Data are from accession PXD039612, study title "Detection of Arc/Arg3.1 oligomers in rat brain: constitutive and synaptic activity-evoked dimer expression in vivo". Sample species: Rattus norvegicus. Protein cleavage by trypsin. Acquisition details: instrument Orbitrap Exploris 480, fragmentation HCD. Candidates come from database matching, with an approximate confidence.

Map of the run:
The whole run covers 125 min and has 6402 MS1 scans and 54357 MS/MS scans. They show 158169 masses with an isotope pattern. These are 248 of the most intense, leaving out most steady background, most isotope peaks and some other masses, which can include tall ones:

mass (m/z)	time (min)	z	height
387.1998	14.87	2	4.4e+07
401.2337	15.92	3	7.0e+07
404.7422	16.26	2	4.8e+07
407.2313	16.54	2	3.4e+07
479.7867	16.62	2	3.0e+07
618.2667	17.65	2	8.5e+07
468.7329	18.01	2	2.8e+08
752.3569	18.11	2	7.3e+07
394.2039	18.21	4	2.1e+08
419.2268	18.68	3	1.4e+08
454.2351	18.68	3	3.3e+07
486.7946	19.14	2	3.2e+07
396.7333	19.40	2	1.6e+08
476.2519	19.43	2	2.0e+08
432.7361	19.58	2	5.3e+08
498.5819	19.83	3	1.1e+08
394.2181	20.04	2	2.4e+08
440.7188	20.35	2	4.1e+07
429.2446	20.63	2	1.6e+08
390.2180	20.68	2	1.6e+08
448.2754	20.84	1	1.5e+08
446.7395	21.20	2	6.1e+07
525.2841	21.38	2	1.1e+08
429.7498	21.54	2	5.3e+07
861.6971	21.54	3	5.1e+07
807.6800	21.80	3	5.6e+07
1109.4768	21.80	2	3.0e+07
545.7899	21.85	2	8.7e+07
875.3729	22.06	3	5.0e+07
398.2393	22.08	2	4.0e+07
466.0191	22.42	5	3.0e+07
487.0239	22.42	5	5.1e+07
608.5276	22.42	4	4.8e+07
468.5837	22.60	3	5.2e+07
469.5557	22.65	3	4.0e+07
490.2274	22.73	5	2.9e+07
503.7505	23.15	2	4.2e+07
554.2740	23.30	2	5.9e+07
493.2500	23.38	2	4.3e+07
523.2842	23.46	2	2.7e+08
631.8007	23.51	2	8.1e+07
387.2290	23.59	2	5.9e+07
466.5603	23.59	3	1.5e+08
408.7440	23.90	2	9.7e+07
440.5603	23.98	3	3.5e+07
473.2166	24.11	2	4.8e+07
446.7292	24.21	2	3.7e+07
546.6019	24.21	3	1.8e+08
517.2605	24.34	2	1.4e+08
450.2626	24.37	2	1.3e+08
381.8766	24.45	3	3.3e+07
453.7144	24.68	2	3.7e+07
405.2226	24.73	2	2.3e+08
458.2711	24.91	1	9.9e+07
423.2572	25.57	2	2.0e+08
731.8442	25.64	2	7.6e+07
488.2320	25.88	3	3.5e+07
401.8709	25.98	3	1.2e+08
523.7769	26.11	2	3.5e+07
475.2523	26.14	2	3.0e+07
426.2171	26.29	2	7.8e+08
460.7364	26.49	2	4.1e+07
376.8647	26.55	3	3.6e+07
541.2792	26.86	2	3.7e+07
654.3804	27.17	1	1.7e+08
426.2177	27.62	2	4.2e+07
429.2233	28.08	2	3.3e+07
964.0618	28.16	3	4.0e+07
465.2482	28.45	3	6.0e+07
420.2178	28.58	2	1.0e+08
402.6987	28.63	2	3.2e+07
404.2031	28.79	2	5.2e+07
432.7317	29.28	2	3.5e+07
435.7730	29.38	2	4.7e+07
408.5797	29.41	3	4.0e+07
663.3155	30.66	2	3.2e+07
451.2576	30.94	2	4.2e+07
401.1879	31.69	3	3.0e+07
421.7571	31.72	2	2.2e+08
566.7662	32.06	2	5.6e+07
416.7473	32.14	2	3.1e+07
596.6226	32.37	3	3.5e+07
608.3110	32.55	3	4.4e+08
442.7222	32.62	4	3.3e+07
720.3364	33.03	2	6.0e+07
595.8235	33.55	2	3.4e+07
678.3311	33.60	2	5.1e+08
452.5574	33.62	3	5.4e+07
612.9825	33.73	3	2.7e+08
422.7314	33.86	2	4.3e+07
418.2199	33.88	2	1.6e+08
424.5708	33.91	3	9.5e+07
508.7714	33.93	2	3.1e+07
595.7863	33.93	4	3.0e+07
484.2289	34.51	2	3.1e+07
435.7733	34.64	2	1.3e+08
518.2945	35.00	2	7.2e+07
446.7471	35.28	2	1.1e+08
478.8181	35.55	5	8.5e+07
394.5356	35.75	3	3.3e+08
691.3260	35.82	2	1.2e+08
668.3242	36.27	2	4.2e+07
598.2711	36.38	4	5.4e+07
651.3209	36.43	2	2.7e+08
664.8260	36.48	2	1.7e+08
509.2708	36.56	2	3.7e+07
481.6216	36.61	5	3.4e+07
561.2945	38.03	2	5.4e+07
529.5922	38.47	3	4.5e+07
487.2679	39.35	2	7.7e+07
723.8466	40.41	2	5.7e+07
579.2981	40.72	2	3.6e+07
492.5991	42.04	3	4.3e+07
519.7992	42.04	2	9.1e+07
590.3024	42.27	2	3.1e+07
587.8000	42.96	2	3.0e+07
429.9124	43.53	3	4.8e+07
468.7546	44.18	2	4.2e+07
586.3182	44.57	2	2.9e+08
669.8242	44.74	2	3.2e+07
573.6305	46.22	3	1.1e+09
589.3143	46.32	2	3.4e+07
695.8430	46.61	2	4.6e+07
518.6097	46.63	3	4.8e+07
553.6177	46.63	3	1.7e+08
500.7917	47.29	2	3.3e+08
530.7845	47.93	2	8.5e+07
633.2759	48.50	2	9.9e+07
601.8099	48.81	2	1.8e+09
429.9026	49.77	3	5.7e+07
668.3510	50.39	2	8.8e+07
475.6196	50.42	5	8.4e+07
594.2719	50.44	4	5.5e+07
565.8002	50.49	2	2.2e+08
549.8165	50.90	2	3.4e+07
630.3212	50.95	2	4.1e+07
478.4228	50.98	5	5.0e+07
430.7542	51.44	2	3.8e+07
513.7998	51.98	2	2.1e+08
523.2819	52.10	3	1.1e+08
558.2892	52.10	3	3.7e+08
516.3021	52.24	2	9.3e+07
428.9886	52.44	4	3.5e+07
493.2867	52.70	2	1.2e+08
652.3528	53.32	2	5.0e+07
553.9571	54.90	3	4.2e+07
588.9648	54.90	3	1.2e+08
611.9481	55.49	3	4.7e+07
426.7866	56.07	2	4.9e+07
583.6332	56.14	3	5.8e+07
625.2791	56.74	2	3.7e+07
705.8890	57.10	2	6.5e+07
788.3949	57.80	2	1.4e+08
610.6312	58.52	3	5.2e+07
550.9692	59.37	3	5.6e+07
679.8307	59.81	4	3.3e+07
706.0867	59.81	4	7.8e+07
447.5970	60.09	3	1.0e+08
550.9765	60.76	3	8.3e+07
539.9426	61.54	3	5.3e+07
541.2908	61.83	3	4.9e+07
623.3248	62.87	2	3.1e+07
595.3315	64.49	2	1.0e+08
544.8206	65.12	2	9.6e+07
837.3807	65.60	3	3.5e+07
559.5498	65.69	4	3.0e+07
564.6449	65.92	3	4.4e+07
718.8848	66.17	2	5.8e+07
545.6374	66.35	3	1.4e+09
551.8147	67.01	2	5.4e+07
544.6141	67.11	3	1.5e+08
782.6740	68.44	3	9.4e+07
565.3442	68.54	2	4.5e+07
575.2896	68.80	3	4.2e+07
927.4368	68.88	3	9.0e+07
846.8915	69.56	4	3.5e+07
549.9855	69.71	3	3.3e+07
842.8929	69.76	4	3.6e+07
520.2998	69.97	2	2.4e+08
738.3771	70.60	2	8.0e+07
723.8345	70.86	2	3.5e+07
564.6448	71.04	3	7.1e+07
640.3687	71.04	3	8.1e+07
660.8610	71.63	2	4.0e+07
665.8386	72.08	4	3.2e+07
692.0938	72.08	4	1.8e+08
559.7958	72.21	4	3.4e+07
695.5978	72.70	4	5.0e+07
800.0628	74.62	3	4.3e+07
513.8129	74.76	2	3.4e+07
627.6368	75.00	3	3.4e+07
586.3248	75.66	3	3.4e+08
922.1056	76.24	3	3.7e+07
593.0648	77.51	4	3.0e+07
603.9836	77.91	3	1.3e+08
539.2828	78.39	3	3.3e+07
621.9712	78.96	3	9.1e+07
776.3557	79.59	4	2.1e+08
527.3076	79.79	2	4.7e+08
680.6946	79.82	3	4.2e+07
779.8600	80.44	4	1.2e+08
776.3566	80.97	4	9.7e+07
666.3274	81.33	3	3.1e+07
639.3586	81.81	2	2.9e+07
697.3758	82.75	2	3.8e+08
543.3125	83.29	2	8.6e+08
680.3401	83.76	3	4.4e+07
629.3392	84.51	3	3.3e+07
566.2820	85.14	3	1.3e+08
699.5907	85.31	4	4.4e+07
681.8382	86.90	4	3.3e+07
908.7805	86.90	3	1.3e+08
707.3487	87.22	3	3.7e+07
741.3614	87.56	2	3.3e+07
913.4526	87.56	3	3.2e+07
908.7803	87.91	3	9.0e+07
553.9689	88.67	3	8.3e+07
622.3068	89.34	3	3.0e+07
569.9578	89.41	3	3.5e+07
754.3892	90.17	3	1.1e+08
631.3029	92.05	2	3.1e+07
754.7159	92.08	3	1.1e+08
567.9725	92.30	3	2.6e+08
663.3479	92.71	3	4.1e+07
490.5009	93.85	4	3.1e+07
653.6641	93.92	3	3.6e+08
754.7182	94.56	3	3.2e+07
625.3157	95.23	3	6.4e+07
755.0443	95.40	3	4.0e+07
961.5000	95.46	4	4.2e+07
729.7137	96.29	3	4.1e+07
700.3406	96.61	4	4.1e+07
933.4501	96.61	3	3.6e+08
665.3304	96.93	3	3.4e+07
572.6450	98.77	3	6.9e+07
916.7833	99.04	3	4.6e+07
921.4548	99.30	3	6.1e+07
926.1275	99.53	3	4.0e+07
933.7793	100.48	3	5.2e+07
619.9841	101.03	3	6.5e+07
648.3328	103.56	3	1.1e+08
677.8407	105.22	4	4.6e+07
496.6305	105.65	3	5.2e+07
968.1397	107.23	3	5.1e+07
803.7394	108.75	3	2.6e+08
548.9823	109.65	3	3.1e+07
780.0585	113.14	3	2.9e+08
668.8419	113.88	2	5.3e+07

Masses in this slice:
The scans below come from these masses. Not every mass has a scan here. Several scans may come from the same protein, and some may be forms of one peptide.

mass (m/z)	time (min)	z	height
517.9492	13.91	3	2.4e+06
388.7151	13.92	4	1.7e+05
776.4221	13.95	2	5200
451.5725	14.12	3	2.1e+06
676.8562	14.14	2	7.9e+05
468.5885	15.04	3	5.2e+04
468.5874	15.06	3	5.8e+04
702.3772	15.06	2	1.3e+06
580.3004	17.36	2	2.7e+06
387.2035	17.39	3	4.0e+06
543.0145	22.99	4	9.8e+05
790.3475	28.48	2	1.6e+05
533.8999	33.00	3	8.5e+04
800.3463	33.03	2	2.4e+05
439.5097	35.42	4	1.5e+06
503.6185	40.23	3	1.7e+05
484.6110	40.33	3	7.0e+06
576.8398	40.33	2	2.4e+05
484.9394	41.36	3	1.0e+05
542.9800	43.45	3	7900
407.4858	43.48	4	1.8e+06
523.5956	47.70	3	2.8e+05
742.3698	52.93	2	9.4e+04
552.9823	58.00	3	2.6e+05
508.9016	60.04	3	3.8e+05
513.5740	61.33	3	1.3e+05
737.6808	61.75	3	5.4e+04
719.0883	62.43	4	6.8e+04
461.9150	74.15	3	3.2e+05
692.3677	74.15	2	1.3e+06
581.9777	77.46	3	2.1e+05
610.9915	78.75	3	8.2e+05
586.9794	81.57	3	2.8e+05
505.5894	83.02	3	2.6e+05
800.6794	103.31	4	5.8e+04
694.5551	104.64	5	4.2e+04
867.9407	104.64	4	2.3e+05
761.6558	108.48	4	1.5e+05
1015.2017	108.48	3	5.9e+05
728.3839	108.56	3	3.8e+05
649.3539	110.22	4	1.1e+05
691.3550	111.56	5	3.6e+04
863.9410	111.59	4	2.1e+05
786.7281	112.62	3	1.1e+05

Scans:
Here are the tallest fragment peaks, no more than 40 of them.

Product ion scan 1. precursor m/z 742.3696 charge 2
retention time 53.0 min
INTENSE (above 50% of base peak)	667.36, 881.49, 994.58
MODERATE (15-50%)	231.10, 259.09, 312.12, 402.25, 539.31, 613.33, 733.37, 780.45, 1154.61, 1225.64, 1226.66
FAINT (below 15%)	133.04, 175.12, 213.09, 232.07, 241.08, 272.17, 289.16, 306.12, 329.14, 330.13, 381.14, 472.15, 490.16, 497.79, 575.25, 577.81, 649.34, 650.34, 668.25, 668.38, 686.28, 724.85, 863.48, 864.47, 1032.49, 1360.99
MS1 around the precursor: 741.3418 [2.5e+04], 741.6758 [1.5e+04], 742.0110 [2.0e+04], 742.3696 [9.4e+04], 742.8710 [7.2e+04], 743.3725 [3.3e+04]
Peak labels: 133.04 = Imm-C(cam), 175.12 = y1, 231.10 = a2, 232.07 = int. AC(+57.02), 241.08 = b2-H2O, 259.09 = b2, 289.16 = y2, 312.12 = b3-H2O, 330.13 = b3, 402.25 = y3, 472.15 = b4-H2O, 490.16 = b4, 497.79 = y8²⁺, 539.31 = y4, 577.81 = y9²⁺, 613.33 = y10²⁺, 650.34 = y5-NH3, 667.36 = y5, 686.28 = b6-H2O, 733.37 = p-H2O²⁺, 780.45 = y6, 863.48 = y7-H2O, 864.47 = y7-NH3, 881.49 = y7, 994.58 = y8, 1154.61 = y9, 1225.64 = y10
Best candidate: EEAC(+57.02)LTLQHLNR (0.99)
From: Microtubule-associated protein 1A (Map1a, P34926)

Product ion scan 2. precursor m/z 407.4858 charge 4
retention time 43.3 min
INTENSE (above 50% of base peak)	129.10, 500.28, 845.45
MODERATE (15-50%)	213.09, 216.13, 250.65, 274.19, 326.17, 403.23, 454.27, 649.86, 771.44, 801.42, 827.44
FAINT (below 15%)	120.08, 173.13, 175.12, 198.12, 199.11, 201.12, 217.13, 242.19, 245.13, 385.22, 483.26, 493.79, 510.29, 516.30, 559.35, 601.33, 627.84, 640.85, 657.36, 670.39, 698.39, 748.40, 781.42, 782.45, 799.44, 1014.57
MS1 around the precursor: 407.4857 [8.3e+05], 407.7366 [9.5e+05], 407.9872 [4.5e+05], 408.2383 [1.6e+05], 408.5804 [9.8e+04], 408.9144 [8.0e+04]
Peak labels: 120.08 = Imm-F, 173.13 = a2, 175.12 = y1, 198.12 = int. SK-H2O, 199.11 = int. TP, 201.12 = b2, 213.09 = int. PD, 216.13 = int. SK, 217.13 = int. PF-CO, 242.19 = int. LK, 245.13 = int. PF, 250.65 = y4²⁺, 274.19 = y2, 326.17 = int. PDL, 385.22 = y3-H2O, 403.23 = y3, 454.27 = int. KPDL, 483.26 = y4-NH3, 500.28 = y4, 601.33 = y5, 640.85 = y11-H2O²⁺, 649.86 = y11²⁺, 698.39 = int. PDLKPF, 748.40 = y6, 827.44 = y7-H2O, 845.45 = y7
Best candidate: LSKPDLKPFTPEVR (0.99)
From: Microtubule-associated protein 1A (Map1a, P34926)

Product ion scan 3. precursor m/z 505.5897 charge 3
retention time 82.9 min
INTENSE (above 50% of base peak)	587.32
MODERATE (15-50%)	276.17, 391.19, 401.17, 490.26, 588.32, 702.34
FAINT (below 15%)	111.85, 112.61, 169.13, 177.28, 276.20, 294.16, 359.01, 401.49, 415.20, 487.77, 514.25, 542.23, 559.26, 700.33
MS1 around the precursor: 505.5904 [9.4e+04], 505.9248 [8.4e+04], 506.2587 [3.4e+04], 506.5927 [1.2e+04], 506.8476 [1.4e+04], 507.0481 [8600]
Peak labels: 276.17 = y2, 294.16 = y5²⁺, 391.19 = y3, 401.17 = int. DDGI, 415.20 = b3, 490.26 = y4, 587.32 = y5, 700.33 = b6, 702.34 = y6
Best candidate: LWDDGIIDPVDTR (0.99)
From: Methylcrotonoyl-CoA carboxylase beta chain, mitochondrial (Mccc2, Q5XIT9)

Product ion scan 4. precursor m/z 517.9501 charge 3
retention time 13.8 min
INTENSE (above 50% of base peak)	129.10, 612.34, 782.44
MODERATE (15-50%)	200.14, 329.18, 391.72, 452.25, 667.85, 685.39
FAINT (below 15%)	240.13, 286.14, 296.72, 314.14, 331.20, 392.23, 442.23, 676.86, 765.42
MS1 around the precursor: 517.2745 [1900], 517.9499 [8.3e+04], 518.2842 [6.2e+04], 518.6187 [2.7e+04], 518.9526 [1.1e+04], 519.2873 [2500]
Peak labels: 129.10 = y1-H2O, 200.14 = b2, 314.14 = int. EPS, 329.18 = b3, 331.20 = y3, 391.72 = y7²⁺, 442.23 = int. KEPS, 452.25 = int. EKPP, 612.34 = y11²⁺, 667.85 = y12-H2O²⁺, 676.86 = y12²⁺, 685.39 = y6, 765.42 = y7-NH3, 782.44 = y7
Best candidate: AKEPSEKPPEKPSK (0.90)
From: Microtubule-associated protein 1A (Map1a, P34926)

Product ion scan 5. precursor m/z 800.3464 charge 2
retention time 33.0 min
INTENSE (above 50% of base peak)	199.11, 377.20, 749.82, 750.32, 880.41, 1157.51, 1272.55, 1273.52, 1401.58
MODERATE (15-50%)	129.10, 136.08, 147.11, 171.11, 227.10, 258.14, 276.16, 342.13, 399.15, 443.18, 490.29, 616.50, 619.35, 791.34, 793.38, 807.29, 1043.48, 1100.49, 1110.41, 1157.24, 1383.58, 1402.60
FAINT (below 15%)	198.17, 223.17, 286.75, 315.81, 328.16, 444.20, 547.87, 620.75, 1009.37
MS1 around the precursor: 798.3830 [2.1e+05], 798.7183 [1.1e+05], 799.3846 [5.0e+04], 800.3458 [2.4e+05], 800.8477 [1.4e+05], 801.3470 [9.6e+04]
Peak labels: 129.10 = y1-H2O, 136.08 = Imm-Y, 147.11 = y1, 171.11 = a2, 199.11 = b2, 227.10 = int. PE, 258.14 = y2-H2O, 276.16 = y2, 328.16 = b3, 342.13 = int. PED, 377.20 = y3, 399.15 = int. PEDG, 443.18 = b4, 490.29 = y4, 749.82 = y13²⁺, 750.32 = y13²⁺ isotope, 791.34 = p-H2O²⁺, 793.38 = y6, 880.41 = y7, 1043.48 = y8, 1100.49 = y9, 1110.41 = b10, 1157.51 = y10, 1272.55 = y11, 1383.58 = y12-H2O, 1401.58 = y12
Best candidate: TPEDGGYSC(+57.02)E(+14.02)ITEK (0.90)
From: Microtubule-associated protein 1B (Map1b, P15205)

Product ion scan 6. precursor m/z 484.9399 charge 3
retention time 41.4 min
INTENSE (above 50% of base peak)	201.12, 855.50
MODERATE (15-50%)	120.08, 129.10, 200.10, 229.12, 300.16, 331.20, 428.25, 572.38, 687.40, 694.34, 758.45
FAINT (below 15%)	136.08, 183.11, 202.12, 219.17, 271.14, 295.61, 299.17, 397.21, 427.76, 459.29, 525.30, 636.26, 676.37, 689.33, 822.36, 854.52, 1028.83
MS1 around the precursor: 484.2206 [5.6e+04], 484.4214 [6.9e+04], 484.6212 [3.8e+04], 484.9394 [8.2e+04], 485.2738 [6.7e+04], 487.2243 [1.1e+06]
Peak labels: 129.10 = y1-H2O, 200.10 = int. AAG, 201.12 = a2, 202.12 = a2 isotope, 229.12 = b2, 271.14 = int. AAGA, 299.17 = int. AGAV, 300.16 = b3, 331.20 = y3, 397.21 = int. PAN(+0.98)L, 428.25 = y8²⁺, 459.29 = y4, 572.38 = y5, 687.40 = y6, 758.45 = y7, 855.50 = y8
Best candidate: DLAAGAVPAN(+0.98)LKPSK (0.98)
From: Microtubule-associated protein 1A (Map1a, P34926)

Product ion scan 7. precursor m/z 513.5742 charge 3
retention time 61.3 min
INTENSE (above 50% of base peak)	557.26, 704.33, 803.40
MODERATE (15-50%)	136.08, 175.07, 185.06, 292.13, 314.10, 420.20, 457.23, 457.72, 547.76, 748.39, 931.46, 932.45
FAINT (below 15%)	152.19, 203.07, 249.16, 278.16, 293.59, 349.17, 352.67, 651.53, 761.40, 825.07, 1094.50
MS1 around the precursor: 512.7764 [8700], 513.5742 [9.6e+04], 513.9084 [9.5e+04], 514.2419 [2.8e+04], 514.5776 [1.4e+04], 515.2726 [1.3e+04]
Peak labels: 136.08 = Imm-Y, 175.07 = a2, 185.06 = b2-H2O, 203.07 = b2, 292.13 = int. YQ, 314.10 = b3-H2O, 349.17 = y2, 352.67 = y5²⁺, 420.20 = y3, 457.72 = y7-NH3²⁺, 547.76 = y8²⁺, 557.26 = y4, 704.33 = y5, 803.40 = y6, 931.46 = y7, 1094.50 = y8
Best candidate: DSELYQVFHAC(+57.02)R(+14.02) (0.90)
From: Dihydropyrimidinase-related protein 5 (Dpysl5, Q9JHU0)

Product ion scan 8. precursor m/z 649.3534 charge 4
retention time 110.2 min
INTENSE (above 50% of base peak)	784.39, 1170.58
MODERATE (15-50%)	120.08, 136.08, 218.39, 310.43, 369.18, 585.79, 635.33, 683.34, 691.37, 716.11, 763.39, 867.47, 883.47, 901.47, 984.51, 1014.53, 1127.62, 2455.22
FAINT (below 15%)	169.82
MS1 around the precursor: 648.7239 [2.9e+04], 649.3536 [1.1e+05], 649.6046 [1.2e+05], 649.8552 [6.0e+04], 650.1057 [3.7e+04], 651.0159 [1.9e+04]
Peak labels: 120.08 = Imm-F, 136.08 = Imm-Y, 585.79 = y10²⁺, 635.33 = y11²⁺, 683.34 = y5, 784.39 = y6, 883.47 = y7, 984.51 = y8, 1014.53 = b8, 1127.62 = b9, 1170.58 = y10
Best candidate: FLDSKFYLLVVVGETVTEEHLR (0.90)
From: Microtubule-associated protein 1B (Map1b, P15205)

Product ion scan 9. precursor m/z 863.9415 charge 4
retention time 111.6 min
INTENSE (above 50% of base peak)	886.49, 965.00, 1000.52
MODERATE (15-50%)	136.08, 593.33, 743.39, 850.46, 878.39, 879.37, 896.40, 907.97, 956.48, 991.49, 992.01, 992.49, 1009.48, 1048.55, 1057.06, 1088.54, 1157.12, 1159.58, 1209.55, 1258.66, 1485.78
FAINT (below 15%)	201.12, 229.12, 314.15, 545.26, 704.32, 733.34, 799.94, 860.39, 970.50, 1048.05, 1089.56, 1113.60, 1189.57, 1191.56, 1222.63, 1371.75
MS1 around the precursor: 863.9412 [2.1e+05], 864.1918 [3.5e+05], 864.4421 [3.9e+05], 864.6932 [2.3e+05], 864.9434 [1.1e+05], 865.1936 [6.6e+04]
Peak labels: 136.08 = Imm-Y, 201.12 = a2, 229.12 = b2, 545.26 = b5, 593.33 = y5, 733.34 = b7, 743.39 = y13²⁺, 799.94 = y14²⁺, 850.46 = y15²⁺, 878.39 = b8-H2O, 879.37 = b8-NH3, 886.49 = y7, 896.40 = b8, 907.97 = y16²⁺, 956.48 = y17-NH3²⁺, 965.00 = y17²⁺, 992.01 = y18-NH3²⁺, 1000.52 = y18²⁺, 1009.48 = b9, 1048.05 = y19-H2O²⁺, 1048.55 = y19-NH3²⁺, 1057.06 = y19²⁺, 1088.54 = y9, 1113.60 = y20²⁺, 1157.12 = y21²⁺, 1159.58 = y10, 1209.55 = b11-H2O, 1222.63 = y22²⁺, 1258.66 = y11, 1371.75 = y12, 1485.78 = y13
Best candidate: LDTNTSTYLMSLLANDTLNIVASDHRPFTTK (0.99)
From: Dihydropyrimidinase-related protein 5 (Dpysl5, Q9JHU0)

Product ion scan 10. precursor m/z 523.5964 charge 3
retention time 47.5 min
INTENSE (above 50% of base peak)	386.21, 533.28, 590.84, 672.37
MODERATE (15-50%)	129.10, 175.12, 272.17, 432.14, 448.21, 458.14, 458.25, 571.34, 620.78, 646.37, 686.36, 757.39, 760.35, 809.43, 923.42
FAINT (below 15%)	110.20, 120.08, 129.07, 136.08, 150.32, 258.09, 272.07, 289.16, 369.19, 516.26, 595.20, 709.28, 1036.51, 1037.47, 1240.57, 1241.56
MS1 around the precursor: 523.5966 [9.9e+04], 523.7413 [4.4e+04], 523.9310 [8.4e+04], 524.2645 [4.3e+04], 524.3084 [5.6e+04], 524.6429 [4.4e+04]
Peak labels: 120.08 = Imm-F, 136.08 = Imm-Y, 175.12 = y1, 289.16 = y3, 369.19 = y4-NH3, 386.21 = y4, 432.14 = int. PC(+71.04)C(+57.02), 516.26 = y5-NH3, 533.28 = y5, 620.78 = y10²⁺, 646.37 = y6, 760.35 = b6, 809.43 = y7, 923.42 = b7, 1036.51 = b8, 1240.57 = y10, 1241.56 = y10 isotope
Best candidate: LSKPC(+71.04)C(+57.02)YIFPGGR (0.75) or another sequence or form (0.25)
From: Microtubule-associated protein 1A (Map1a, P34926) (or a close relative), if the peptide is right

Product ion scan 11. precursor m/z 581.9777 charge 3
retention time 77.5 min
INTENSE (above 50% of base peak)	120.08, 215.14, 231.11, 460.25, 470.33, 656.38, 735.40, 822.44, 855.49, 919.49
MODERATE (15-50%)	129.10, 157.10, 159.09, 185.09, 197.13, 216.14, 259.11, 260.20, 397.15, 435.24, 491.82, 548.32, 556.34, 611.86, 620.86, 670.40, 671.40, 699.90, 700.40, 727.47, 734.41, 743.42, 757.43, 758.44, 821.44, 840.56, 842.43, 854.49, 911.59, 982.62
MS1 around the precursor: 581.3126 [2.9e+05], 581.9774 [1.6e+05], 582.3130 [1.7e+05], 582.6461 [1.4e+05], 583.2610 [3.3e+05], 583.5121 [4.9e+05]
Peak labels: 120.08 = Imm-F, 129.10 = y1-H2O, 231.11 = a2, 259.11 = b2, 260.20 = y2, 470.33 = y4, 491.82 = y9²⁺, 556.34 = y10²⁺, 611.86 = y11-H2O²⁺, 620.86 = y11²⁺, 656.38 = y12²⁺, 699.90 = y13²⁺, 700.40 = y13²⁺ isotope, 727.47 = y6, 734.41 = y14-H2O²⁺, 743.42 = y14²⁺, 840.56 = y7, 911.59 = y8, 982.62 = y9
Best candidate: (-17.03)-QFSSAEEAALKEPIIK (0.99)
From: Methylcrotonoyl-CoA carboxylase beta chain, mitochondrial (Mccc2, Q5XIT9)

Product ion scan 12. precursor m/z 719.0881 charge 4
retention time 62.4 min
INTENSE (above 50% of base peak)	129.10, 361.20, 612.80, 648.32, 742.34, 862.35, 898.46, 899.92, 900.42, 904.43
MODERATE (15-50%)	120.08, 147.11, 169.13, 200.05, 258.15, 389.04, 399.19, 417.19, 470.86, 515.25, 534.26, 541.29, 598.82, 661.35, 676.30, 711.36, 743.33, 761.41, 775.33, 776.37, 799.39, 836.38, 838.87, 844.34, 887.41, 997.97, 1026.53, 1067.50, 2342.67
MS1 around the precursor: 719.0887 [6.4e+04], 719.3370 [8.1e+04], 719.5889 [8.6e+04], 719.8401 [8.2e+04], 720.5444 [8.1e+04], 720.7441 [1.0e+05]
Peak labels: 120.08 = Imm-F, 129.10 = y1-H2O, 147.11 = y1, 258.15 = y2-H2O, 399.19 = int. PVSD, 417.19 = int. SDLT, 515.25 = y4-H2O, 534.26 = y8²⁺, 648.32 = y10²⁺, 661.35 = y5, 742.34 = y12²⁺, 775.33 = b7-NH3, 776.37 = y6, 838.87 = b16-NH3²⁺, 862.35 = b8-NH3, 887.41 = y7-NH3, 899.92 = y15²⁺, 900.42 = y15²⁺ isotope, 904.43 = y7, 997.97 = y17²⁺, 1067.50 = y8
Best candidate: QGFSDKESPVSDLTSDLYQDKQEEK (0.90)
From: Microtubule-associated protein 1B (Map1b, P15205)

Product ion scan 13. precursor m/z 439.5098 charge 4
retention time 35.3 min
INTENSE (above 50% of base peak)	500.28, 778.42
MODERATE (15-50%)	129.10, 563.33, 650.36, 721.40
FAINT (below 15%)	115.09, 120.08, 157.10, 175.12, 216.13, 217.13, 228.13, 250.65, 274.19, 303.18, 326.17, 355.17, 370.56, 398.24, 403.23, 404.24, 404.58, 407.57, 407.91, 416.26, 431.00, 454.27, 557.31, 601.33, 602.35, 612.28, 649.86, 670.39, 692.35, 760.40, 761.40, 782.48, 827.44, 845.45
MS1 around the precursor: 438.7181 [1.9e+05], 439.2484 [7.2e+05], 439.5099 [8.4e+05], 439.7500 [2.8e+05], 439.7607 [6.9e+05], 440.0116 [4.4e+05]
Against scan 2, this peptide measures about 128.10 Da heavier. Shared peaks include that scan's y1, y2, y3, y4, y4²⁺, y5, y7 and y11²⁺.
Peak labels: 120.08 = Imm-F, 175.12 = y1, 250.65 = y4²⁺, 274.19 = y2, 326.17 = int. PDL, 403.23 = y3, 454.27 = int. KPDL, 500.28 = y4, 601.33 = y5, 649.86 = y11²⁺, 782.48 = b7, 827.44 = y7-H2O, 845.45 = y7
Best candidate: KLSKPDLKPFTPEVR (0.99)
From: Microtubule-associated protein 1A (Map1a, P34926)
Probably co-isolated: VGASFLQR/2 at m/z 439.25, with 157.10 = b2, 228.13 = b3, 303.18 = y2, 416.26 = y3, 563.33 = y4, 650.36 = y5, 721.40 = y6, 778.42 = y7

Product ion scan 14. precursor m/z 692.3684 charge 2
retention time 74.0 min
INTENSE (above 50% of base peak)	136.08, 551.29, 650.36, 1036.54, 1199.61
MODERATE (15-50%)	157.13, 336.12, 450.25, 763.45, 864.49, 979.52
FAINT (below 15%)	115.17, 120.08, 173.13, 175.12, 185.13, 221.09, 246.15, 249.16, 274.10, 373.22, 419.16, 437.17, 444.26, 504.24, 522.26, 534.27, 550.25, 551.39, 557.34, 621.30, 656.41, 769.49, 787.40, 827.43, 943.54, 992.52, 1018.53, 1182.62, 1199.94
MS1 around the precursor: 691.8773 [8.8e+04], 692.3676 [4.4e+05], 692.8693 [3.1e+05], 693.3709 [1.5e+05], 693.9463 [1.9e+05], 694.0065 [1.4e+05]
Peak labels: 120.08 = Imm-F, 136.08 = Imm-Y, 157.13 = a2, 175.12 = y1, 185.13 = b2, 221.09 = int. YG, 246.15 = y2, 274.10 = int. GDT, 336.12 = int. YGD, 373.22 = y7-H2O²⁺, 437.17 = int. YGDT, 450.25 = y4, 551.29 = y5, 650.36 = y6, 763.45 = y7, 864.49 = y8, 979.52 = y9, 1018.53 = y10-H2O, 1036.54 = y10, 1199.61 = y11
Best candidate: ALYGDTLVTGFAR (0.99)
From: Methylcrotonoyl-CoA carboxylase beta chain, mitochondrial (Mccc2, Q5XIT9)

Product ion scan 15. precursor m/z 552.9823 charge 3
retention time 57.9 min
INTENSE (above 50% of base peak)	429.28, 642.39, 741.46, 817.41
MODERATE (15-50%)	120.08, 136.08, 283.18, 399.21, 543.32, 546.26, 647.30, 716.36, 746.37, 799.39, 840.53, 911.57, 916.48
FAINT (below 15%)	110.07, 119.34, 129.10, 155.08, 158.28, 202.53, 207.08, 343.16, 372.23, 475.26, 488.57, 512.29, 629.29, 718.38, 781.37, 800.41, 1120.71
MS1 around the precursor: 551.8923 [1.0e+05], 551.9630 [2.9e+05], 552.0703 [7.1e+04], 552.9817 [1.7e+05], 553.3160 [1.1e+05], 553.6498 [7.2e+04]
Peak labels: 129.10 = y1-H2O, 136.08 = Imm-Y, 155.08 = int. PG, 283.18 = int. PGK, 343.16 = int. GDVA, 429.28 = y4, 475.26 = b4, 543.32 = y5, 629.29 = b6-H2O, 642.39 = y6, 647.30 = b6, 718.38 = a7, 741.46 = y7, 746.37 = b7, 799.39 = b8-H2O, 817.41 = b8, 840.53 = y8, 911.57 = y9, 916.48 = b9
Best candidate: TPYLGDVAVVVNPGKK (0.95)
From: Dihydropyrimidinase-related protein 5 (Dpysl5, Q9JHU0)

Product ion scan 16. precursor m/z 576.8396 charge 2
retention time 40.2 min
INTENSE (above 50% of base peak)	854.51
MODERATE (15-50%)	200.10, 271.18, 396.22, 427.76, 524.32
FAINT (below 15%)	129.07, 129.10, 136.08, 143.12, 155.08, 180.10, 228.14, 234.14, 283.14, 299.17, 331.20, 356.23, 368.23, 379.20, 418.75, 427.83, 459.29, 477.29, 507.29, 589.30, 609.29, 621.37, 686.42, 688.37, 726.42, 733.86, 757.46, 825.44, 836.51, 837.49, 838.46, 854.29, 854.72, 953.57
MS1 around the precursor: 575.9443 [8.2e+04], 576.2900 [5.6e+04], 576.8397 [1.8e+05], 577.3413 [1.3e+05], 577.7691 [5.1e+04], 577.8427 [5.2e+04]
Peak labels: 129.07 = b2, 129.10 = y1-H2O, 200.10 = b3, 228.14 = int. NL, 234.14 = y2, 271.18 = a4, 283.14 = int. PAN, 299.17 = b4, 331.20 = y3, 356.23 = int. NLK, 368.23 = a5, 396.22 = b5, 418.75 = y8-H2O²⁺, 427.76 = y8²⁺, 459.29 = y4, 477.29 = y9²⁺, 524.32 = int. PANLK, 621.37 = int. PANLKP, 686.42 = y6, 757.46 = y7, 836.51 = y8-H2O, 837.49 = y8-NH3, 854.51 = y8, 953.57 = y9
Best candidate: AGAVPANLKPSK (0.99)
From: Microtubule-associated protein 1A (Map1a, P34926)

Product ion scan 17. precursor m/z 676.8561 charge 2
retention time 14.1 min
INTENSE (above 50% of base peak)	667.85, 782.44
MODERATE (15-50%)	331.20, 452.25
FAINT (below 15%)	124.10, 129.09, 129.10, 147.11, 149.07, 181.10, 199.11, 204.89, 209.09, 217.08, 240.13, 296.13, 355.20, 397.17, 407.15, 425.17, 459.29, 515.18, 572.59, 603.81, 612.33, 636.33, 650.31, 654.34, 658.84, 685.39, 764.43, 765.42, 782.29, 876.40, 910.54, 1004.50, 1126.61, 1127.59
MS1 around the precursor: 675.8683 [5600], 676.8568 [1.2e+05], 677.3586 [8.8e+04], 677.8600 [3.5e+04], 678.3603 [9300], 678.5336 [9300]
Compared with scan 4, this peptide measures about 199.13 Da lighter. Shared peaks include that scan's y3, y6, y7 and y11²⁺.
Peak labels: 129.10 = y1-H2O, 147.11 = y1, 199.11 = a2, 209.09 = b2-H2O, 217.08 = int. SE, 296.13 = b3-H2O, 331.20 = y3, 355.20 = int. EKP, 425.17 = b4-H2O, 452.25 = int. EKPP, 459.29 = y4, 603.81 = b11²⁺, 612.33 = y11²⁺, 636.33 = int. PSEKPP, 650.31 = b6-H2O, 667.85 = p-H2O²⁺, 685.39 = y6, 764.43 = y7-H2O, 765.42 = y7-NH3, 782.44 = y7, 876.40 = b8-H2O, 910.54 = y8, 1004.50 = b9-H2O, 1126.61 = y10
Best candidate: EPSEKPPEKPSK (0.99)
From: Microtubule-associated protein 1A (Map1a, P34926)

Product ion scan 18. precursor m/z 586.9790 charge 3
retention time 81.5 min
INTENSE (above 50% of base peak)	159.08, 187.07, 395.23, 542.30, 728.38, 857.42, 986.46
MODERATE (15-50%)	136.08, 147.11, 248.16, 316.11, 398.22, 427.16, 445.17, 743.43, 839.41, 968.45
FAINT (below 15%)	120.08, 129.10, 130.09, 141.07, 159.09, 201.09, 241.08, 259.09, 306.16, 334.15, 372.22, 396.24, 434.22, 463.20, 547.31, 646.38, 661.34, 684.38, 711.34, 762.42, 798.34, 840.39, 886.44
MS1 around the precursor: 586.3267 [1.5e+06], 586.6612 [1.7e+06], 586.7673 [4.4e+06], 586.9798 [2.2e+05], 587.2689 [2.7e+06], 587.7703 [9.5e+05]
Peak labels: 136.08 = Imm-Y, 661.34 = b5, 684.38 = y7, 886.44 = y9
Best candidate: LPC(+71.04)IYLVDSGGANLPR (0.35) or another sequence or form (0.65)
From: Methylcrotonoyl-CoA carboxylase beta chain, mitochondrial (Mccc2, Q5XIT9), if the peptide is right

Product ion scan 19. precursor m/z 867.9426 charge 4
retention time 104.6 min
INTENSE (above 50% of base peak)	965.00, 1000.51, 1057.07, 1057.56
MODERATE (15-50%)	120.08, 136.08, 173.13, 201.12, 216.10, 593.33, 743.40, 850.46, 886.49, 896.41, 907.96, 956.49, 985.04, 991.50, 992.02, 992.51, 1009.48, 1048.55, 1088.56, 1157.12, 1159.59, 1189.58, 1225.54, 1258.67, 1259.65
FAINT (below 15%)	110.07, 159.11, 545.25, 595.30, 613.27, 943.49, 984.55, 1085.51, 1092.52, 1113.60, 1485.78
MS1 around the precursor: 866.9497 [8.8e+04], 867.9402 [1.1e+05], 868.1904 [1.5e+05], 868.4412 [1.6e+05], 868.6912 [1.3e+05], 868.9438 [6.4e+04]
Relative to scan 9, this peptide measures about 16.00 Da heavier. The peaks in common include that scan's y13²⁺, y15²⁺, y16²⁺, y17²⁺, y18²⁺, y19²⁺, y20²⁺ and y21²⁺.
Peak labels: 110.07 = Imm-H, 120.08 = Imm-F, 136.08 = Imm-Y, 201.12 = a2, 216.10 = int. TN, 545.25 = b5, 593.33 = y5, 743.40 = y13²⁺, 850.46 = y15²⁺, 886.49 = y7, 896.41 = b8, 907.96 = y16²⁺, 956.49 = y17-NH3²⁺, 965.00 = y17²⁺, 991.50 = y18-H2O²⁺, 1000.51 = y18²⁺, 1009.48 = b9, 1048.55 = y19-NH3²⁺, 1057.07 = y19²⁺, 1088.56 = y9, 1092.52 = b10-CH4SO, 1113.60 = y20²⁺, 1157.12 = y21²⁺, 1159.59 = y10, 1225.54 = b11-H2O, 1258.67 = y11, 1485.78 = y13
Best candidate: LDTNTSTYLM(+15.99)SLLANDTLNIVASDHRPFTTK (0.99)
From: Dihydropyrimidinase-related protein 5 (Dpysl5, Q9JHU0)

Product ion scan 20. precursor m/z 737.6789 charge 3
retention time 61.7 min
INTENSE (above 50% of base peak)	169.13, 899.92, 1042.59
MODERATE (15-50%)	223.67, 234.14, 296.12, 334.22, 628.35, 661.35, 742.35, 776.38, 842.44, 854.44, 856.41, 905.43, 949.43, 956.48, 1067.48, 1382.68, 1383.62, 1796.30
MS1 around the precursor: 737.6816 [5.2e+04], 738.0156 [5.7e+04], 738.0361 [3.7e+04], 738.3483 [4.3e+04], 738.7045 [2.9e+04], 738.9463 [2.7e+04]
Against scan 12, the neutral mass is about 662.31 Da lighter. The peaks in common include scan 12's y5, y6, y12²⁺ and y15²⁺.
Peak labels: 296.12 = b3-H2O, 661.35 = y5, 742.35 = y12²⁺, 776.38 = y6, 856.41 = y14²⁺, 899.92 = y15²⁺
Best candidate: ESPVSDLTSDLYQDKQEEK (0.90)
From: Microtubule-associated protein 1B (Map1b, P15205)

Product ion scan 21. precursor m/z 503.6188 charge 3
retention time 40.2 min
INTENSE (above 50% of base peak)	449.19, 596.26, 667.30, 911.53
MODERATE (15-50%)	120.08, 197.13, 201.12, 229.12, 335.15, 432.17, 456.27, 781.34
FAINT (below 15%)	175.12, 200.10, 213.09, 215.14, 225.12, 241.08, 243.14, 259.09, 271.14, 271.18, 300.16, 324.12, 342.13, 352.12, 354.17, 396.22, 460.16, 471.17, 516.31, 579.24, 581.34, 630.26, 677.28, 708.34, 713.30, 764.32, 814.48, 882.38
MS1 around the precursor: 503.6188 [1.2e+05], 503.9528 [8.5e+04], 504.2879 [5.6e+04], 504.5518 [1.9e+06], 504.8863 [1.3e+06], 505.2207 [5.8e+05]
Peak labels: 200.10 = int. AAG, 201.12 = a2, 229.12 = b2, 271.14 = int. AAGA, 300.16 = b3, 396.22 = int. PANL, 456.27 = y8²⁺, 516.31 = y4, 581.34 = int. PANLK(+57.02), 814.48 = y7, 911.53 = y8
Best candidate: DLAAGAVPANLK(+57.02)PSK (0.30) or DLAAGAVPANLKPSK(+57.02) (0.10) or another sequence or form (0.60)
From: Microtubule-associated protein 1A (Map1a, P34926), if the peptide is right

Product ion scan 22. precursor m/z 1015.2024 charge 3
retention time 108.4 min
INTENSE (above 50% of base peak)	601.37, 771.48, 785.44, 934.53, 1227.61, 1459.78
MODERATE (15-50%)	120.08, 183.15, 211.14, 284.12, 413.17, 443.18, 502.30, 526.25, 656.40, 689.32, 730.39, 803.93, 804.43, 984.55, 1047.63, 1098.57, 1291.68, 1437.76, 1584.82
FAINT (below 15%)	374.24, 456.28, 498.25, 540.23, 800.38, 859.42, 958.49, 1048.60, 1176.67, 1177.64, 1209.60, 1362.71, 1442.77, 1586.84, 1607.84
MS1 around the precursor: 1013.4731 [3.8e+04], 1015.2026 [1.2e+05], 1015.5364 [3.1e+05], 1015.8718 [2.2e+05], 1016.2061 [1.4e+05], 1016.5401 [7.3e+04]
Peak labels: 120.08 = Imm-F, 183.15 = int. PL-CO, 211.14 = int. PL, 284.12 = int. PAD, 374.24 = y3, 413.17 = int. PADE, 443.18 = int. EPSE, 456.28 = b4, 502.30 = y5, 601.37 = y6, 656.40 = b6, 689.32 = int. PADELY, 730.39 = y14²⁺, 771.48 = y8, 785.44 = b7, 803.93 = y15²⁺, 804.43 = y15²⁺ isotope, 934.53 = y9, 1047.63 = y10, 1098.57 = b10, 1176.67 = y11, 1209.60 = b11-H2O, 1227.61 = b11, 1291.68 = y12, 1362.71 = y13, 1437.76 = b13, 1442.77 = y14-NH3, 1459.78 = y14, 1584.82 = b14
Best candidate: KLDVTVEPSEEPLFPADELYGIVGANLK (0.99)
From: Methylcrotonoyl-CoA carboxylase beta chain, mitochondrial (Mccc2, Q5XIT9)

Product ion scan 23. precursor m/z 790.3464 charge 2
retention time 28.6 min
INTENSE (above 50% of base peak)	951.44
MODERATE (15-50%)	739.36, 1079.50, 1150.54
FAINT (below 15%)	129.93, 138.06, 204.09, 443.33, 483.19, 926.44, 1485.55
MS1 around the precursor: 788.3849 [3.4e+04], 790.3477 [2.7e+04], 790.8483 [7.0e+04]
Peak labels: 483.19 = b6-H2O, 739.36 = y7, 951.44 = y9, 1079.50 = y11, 1150.54 = y12
Best candidate: EGEGGAGAPDSSSFSPK (0.90)
From: Microtubule-associated protein 1A (Map1a, P34926)

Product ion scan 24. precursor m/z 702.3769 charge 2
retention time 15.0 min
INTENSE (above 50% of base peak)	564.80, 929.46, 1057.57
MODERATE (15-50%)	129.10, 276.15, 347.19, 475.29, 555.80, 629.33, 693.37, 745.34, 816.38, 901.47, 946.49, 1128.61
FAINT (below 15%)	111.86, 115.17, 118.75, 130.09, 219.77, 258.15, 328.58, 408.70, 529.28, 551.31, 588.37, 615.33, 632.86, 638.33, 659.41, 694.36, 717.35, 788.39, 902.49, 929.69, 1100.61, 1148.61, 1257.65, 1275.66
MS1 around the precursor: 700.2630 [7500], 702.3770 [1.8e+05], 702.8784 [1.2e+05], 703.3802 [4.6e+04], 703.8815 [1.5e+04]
Peak labels: 129.10 = y1-H2O, 130.09 = y1-NH3, 258.15 = y2-H2O, 276.15 = y2, 347.19 = y3, 408.70 = b8²⁺, 475.29 = y4, 529.28 = b5, 555.80 = b11-H2O²⁺, 564.80 = b11²⁺, 588.37 = y5, 629.33 = b12²⁺, 659.41 = y6, 693.37 = p-H2O²⁺, 717.35 = a7, 745.34 = b7, 788.39 = a8, 816.38 = b8, 901.47 = a9, 929.46 = b9, 1057.57 = b10, 1100.61 = a11, 1128.61 = b11, 1257.65 = b12
Best candidate: VRGESSEALKAEK (0.98)
From: Microtubule-associated protein 1A (Map1a, P34926)

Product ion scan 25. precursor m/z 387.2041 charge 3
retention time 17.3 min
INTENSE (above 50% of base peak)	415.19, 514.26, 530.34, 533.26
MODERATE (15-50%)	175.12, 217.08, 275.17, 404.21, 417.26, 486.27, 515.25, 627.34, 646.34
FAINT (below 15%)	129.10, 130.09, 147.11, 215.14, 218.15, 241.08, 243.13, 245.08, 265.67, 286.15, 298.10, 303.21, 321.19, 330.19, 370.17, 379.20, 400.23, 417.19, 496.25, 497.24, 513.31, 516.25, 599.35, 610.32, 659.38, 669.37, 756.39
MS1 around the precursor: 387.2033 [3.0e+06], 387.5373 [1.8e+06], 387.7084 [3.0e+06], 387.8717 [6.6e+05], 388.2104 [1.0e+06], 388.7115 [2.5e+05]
Peak labels: 129.10 = y1-H2O, 130.09 = y1-NH3, 147.11 = y1, 215.14 = int. LE-CO, 218.15 = y2, 243.13 = int. LE, 275.17 = y3, 286.15 = b2, 404.21 = y4, 415.19 = b3, 486.27 = a4, 496.25 = b4-H2O, 497.24 = b4-NH3, 514.26 = b4, 533.26 = y5, 599.35 = a5, 610.32 = b5-NH3, 627.34 = b5, 646.34 = y6, 756.39 = b6
Best candidate: REEVLEEGAK (0.99)
From: Microtubule-associated protein 1A (Map1a, P34926)

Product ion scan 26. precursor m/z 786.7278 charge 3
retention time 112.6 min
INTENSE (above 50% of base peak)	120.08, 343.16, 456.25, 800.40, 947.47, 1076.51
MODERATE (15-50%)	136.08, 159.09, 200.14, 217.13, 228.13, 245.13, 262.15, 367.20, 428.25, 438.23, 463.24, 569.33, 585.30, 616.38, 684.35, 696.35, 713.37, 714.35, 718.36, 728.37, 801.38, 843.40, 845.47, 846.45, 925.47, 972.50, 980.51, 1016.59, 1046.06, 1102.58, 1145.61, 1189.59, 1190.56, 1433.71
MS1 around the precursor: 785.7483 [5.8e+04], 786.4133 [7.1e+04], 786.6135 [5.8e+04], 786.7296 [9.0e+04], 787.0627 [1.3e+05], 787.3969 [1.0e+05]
Peak labels: 120.08 = Imm-F, 136.08 = Imm-Y, 200.14 = int. NL-CO, 217.13 = int. PF-CO, 228.13 = int. NL, 245.13 = int. PF, 343.16 = b3, 367.20 = y3, 428.25 = a4, 438.23 = y4, 456.25 = b4, 569.33 = b5, 585.30 = y5, 684.35 = b6, 696.35 = y6-NH3, 713.37 = y6, 800.40 = y7, 925.47 = b9, 947.47 = y8, 1076.51 = y9, 1189.59 = y10, 1433.71 = y12
Best candidate: IDNLIDPGSPFLEFSQFAGYK (0.99)
From: Methylcrotonoyl-CoA carboxylase beta chain, mitochondrial (Mccc2, Q5XIT9)

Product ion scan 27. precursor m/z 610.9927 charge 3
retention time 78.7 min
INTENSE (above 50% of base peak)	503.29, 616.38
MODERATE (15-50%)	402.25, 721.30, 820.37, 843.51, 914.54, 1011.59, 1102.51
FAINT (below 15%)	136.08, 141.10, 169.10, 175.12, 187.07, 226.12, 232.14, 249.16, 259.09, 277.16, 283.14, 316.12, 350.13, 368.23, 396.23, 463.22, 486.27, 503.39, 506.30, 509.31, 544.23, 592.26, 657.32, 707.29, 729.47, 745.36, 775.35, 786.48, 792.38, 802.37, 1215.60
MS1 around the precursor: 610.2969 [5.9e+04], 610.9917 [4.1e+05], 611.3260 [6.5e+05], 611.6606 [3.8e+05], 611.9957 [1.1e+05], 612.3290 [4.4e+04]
Peak labels: 136.08 = Imm-Y, 141.10 = int. PA-CO, 169.10 = int. PA, 175.12 = y1, 187.07 = int. GE, 226.12 = int. PAG, 232.14 = y2, 249.16 = a2, 259.09 = int. EE, 277.16 = b2, 283.14 = int. PAGG, 316.12 = int. GEE, 350.13 = int. YGE, 396.23 = int. PAGGI, 402.25 = y4, 463.22 = b4, 503.29 = y5, 506.30 = y11²⁺, 509.31 = int. PAGGII, 592.26 = b5, 616.38 = y6, 721.30 = b6, 729.47 = y7, 786.48 = y8, 802.37 = b7-H2O, 820.37 = b7, 843.51 = y9, 914.54 = y10, 1011.59 = y11, 1102.51 = b11
Best candidate: LYGEEEVPAGGIITGIGR (0.99)
From: Methylcrotonoyl-CoA carboxylase beta chain, mitochondrial (Mccc2, Q5XIT9)

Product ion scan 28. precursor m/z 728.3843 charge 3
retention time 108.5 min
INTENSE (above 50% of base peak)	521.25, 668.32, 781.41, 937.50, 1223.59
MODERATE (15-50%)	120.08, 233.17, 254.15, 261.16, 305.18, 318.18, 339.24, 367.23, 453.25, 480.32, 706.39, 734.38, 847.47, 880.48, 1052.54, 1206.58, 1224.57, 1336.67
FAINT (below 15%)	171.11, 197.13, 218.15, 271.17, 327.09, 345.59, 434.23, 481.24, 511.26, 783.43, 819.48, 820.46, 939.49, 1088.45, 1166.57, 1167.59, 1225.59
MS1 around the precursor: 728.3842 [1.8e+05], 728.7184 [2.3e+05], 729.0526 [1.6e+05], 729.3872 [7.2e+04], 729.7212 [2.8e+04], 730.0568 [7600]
Peak labels: 120.08 = Imm-F, 171.11 = int. GI, 197.13 = int. PV, 218.15 = y2, 233.17 = a2, 254.15 = int. PVG, 261.16 = b2, 305.18 = y3, 318.18 = b3, 367.23 = int. PVGI, 434.23 = y4, 453.25 = a4, 480.32 = int. PVGII, 481.24 = b4, 521.25 = y5, 668.32 = y6, 706.39 = a7, 734.38 = b7, 781.41 = y7, 819.48 = a8, 847.47 = b8, 880.48 = y8, 937.50 = y9, 1052.54 = y10, 1166.57 = y11, 1206.58 = y12-NH3, 1223.59 = y12, 1336.67 = y13
Best candidate: IFGYPVGIIGNN(+0.98)GVLFSESAK (0.95)
From: Methylcrotonoyl-CoA carboxylase beta chain, mitochondrial (Mccc2, Q5XIT9)

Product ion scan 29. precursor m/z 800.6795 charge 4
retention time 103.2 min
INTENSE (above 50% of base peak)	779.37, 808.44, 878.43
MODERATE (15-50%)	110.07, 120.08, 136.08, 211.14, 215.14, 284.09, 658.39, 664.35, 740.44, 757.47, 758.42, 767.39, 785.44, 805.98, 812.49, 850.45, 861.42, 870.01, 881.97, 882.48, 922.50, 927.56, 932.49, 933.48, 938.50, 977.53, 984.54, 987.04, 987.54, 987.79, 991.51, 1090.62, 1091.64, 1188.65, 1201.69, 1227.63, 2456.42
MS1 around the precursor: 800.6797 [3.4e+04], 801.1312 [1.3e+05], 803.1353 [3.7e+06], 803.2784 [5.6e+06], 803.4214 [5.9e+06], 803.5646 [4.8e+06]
Relative to scan 22, this peptide measures about 156.10 Da heavier. Recurring here: that scan's b7. Moved by the same mass, divided by the ion's charge: scan 22's y5 to 658.39 (y6 here), y6 to 757.47 (y7 here), y8 to 927.56 (y9 here), y9 to 1090.62 (y10 here), y14²⁺ to 808.44 (y15²⁺ here).
Peak labels: 120.08 = Imm-F, 136.08 = Imm-Y, 658.39 = y6, 740.44 = y7-NH3, 757.47 = y7, 785.44 = b7, 808.44 = y15²⁺, 881.97 = y16²⁺, 882.48 = b8, 927.56 = y9, 938.50 = y17²⁺, 987.04 = y18²⁺, 987.54 = y18²⁺ isotope, 1090.62 = y10
Best candidate: KLDVTVEPSEEPLFPADELYGIVGANLKR (0.90)
From: Methylcrotonoyl-CoA carboxylase beta chain, mitochondrial (Mccc2, Q5XIT9)

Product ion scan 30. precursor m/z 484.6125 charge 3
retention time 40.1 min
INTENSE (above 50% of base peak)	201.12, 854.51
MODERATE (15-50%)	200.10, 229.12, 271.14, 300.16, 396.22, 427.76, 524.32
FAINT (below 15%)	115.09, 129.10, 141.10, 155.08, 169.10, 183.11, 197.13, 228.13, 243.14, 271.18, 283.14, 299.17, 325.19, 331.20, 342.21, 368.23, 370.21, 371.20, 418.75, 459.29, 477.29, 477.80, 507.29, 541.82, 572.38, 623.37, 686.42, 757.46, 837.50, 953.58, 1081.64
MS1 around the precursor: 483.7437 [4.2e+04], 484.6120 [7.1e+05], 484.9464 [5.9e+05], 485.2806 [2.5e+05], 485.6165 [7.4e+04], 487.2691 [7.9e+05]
Against scan 6, the neutral mass is about 0.98 Da lighter. Shared peaks include scan 6's b2, b3, y3, y4 and y5. Moved by the same mass, divided by the ion's charge: that scan's y6 to 686.42, y7 to 757.46, y8 to 854.51, y8²⁺ to 427.76.
Peak labels: 129.10 = y1-H2O, 141.10 = int. PA-CO, 169.10 = int. PA, 197.13 = int. VP, 200.10 = int. AAG, 201.12 = a2, 228.13 = int. NL, 229.12 = b2, 271.14 = int. AAGA, 283.14 = int. PAN, 299.17 = int. ANL, 300.16 = b3, 325.19 = int. GAVP, 331.20 = y3, 371.20 = b4, 396.22 = int. PANL, 418.75 = y8-H2O²⁺, 427.76 = y8²⁺, 459.29 = y4, 477.29 = y9²⁺, 477.80 = y9²⁺ isotope, 524.32 = int. PANLK, 572.38 = y5, 686.42 = y6, 757.46 = y7, 854.51 = y8, 953.58 = y9, 1081.64 = y11
Best candidate: DLAAGAVPANLKPSK (0.99)
From: Microtubule-associated protein 1A (Map1a, P34926)

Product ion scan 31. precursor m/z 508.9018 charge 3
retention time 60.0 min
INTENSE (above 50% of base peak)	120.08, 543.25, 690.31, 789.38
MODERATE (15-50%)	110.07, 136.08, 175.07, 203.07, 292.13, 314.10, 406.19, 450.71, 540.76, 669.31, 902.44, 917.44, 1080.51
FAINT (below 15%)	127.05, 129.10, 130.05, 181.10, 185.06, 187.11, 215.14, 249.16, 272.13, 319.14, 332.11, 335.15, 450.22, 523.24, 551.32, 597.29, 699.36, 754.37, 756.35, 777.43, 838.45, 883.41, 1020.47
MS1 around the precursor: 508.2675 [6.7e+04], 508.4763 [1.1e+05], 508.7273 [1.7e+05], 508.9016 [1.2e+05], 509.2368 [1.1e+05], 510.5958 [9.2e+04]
Against scan 7, this peptide measures about 14.02 Da lighter. The peaks in common include scan 7's b2. Moved by the same mass: that scan's y2 to 335.15, y3 to 406.19, y4 to 543.25, y5 to 690.31, y6 to 789.38.
Peak labels: 110.07 = Imm-H, 120.08 = Imm-F, 136.08 = Imm-Y, 175.07 = a2, 185.06 = b2-H2O, 203.07 = b2, 272.13 = y4²⁺, 292.13 = int. YQ, 314.10 = b3-H2O, 332.11 = b3, 335.15 = y2, 406.19 = y3, 450.71 = y7-NH3²⁺, 540.76 = y8²⁺, 543.25 = y4, 597.29 = y9²⁺, 690.31 = y5, 789.38 = y6, 917.44 = y7, 1080.51 = y8
Best candidate: DSELYQVFHAC(+57.02)R (0.99)
From: Dihydropyrimidinase-related protein 5 (Dpysl5, Q9JHU0)

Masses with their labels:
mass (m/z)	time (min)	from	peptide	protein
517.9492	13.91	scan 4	AKEPSEKPPEKPSK	Map1a
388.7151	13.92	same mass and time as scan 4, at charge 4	AKEPSEKPPEKPSK	Map1a
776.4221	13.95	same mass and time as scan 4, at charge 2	AKEPSEKPPEKPSK	Map1a
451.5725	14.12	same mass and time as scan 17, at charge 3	EPSEKPPEKPSK	Map1a
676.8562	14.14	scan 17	EPSEKPPEKPSK	Map1a
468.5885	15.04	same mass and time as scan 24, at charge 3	VRGESSEALKAEK	Map1a
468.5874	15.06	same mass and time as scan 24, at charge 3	VRGESSEALKAEK	Map1a
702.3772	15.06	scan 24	VRGESSEALKAEK	Map1a
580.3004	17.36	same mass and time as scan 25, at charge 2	REEVLEEGAK	Map1a
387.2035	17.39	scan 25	REEVLEEGAK	Map1a
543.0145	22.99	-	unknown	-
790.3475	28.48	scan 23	EGEGGAGAPDSSSFSPK	Map1a
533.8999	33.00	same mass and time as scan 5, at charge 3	TPEDGGYSC(+57.02)E(+14.02)ITEK	Map1b
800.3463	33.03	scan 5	TPEDGGYSC(+57.02)E(+14.02)ITEK	Map1b
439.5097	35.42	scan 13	KLSKPDLKPFTPEVR	Map1a
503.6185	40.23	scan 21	DLAAGAVPANLK(+57.02)PSK (only a guess)	Map1a, if the peptide is right
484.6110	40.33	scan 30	DLAAGAVPANLKPSK	Map1a
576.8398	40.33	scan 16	AGAVPANLKPSK	Map1a
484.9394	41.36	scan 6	DLAAGAVPAN(+0.98)LKPSK	Map1a
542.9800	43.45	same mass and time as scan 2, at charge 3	LSKPDLKPFTPEVR	Map1a
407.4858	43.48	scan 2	LSKPDLKPFTPEVR	Map1a
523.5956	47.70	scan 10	LSKPC(+71.04)C(+57.02)YIFPGGR (uncertain)	Map1a (or a close relative), if the peptide is right
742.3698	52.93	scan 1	EEAC(+57.02)LTLQHLNR	Map1a
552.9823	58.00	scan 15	TPYLGDVAVVVNPGKK	Dpysl5
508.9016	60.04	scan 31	DSELYQVFHAC(+57.02)R	Dpysl5
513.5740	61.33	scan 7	DSELYQVFHAC(+57.02)R(+14.02)	Dpysl5
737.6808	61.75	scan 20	ESPVSDLTSDLYQDKQEEK	Map1b
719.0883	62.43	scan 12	QGFSDKESPVSDLTSDLYQDKQEEK	Map1b
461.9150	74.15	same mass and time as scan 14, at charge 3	ALYGDTLVTGFAR	Mccc2
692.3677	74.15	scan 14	ALYGDTLVTGFAR	Mccc2
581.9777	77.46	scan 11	(-17.03)-QFSSAEEAALKEPIIK	Mccc2
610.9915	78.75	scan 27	LYGEEEVPAGGIITGIGR	Mccc2
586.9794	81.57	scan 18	LPC(+71.04)IYLVDSGGANLPR (only a guess)	Mccc2, if the peptide is right
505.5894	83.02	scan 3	LWDDGIIDPVDTR	Mccc2
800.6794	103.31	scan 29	KLDVTVEPSEEPLFPADELYGIVGANLKR	Mccc2
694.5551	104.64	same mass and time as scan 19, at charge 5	LDTNTSTYLM(+15.99)SLLANDTLNIVASDHRPFTTK	Dpysl5
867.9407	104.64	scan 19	LDTNTSTYLM(+15.99)SLLANDTLNIVASDHRPFTTK	Dpysl5
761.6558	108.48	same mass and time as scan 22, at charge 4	KLDVTVEPSEEPLFPADELYGIVGANLK	Mccc2
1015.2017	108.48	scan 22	KLDVTVEPSEEPLFPADELYGIVGANLK	Mccc2
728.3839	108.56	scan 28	IFGYPVGIIGNN(+0.98)GVLFSESAK	Mccc2
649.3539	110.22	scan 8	FLDSKFYLLVVVGETVTEEHLR	Map1b
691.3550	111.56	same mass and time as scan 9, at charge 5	LDTNTSTYLMSLLANDTLNIVASDHRPFTTK	Dpysl5
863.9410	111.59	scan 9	LDTNTSTYLMSLLANDTLNIVASDHRPFTTK	Dpysl5
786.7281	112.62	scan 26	IDNLIDPGSPFLEFSQFAGYK	Mccc2

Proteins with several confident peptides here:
- Scans 1, 2, 4, 6, 13, 16, 17, 23, 24, 25 and 30: 10 peptides of Microtubule-associated protein 1A (Map1a, P34926). These scans cover residues 157-168, 298-312, 337-346, 363-376, 380-392, 458-472 and 1883-1899 of its 2774 residues. Scans 10 and 21 may belong here too.
- Scans 3, 11, 14, 22, 26, 27, 28 and 29: 8 peptides of Methylcrotonoyl-CoA carboxylase beta chain, mitochondrial (Mccc2, Q5XIT9). These scans cover residues 87-125, 299-327, 349-382, 496-511 and 526-538 of its 563 residues. Scan 18 may belong here too.
- Scans 5, 8, 12 and 20: 4 peptides of Microtubule-associated protein 1B (Map1b, P15205). These scans cover residues 32-53, 1429-1453 and 1925-1938 of its 2461 residues.
- Scans 7, 9, 15, 19 and 31: 3 peptides of Dihydropyrimidinase-related protein 5 (Dpysl5, Q9JHU0). These scans cover residues 171-182, 302-332 and 490-505 of its 564 residues.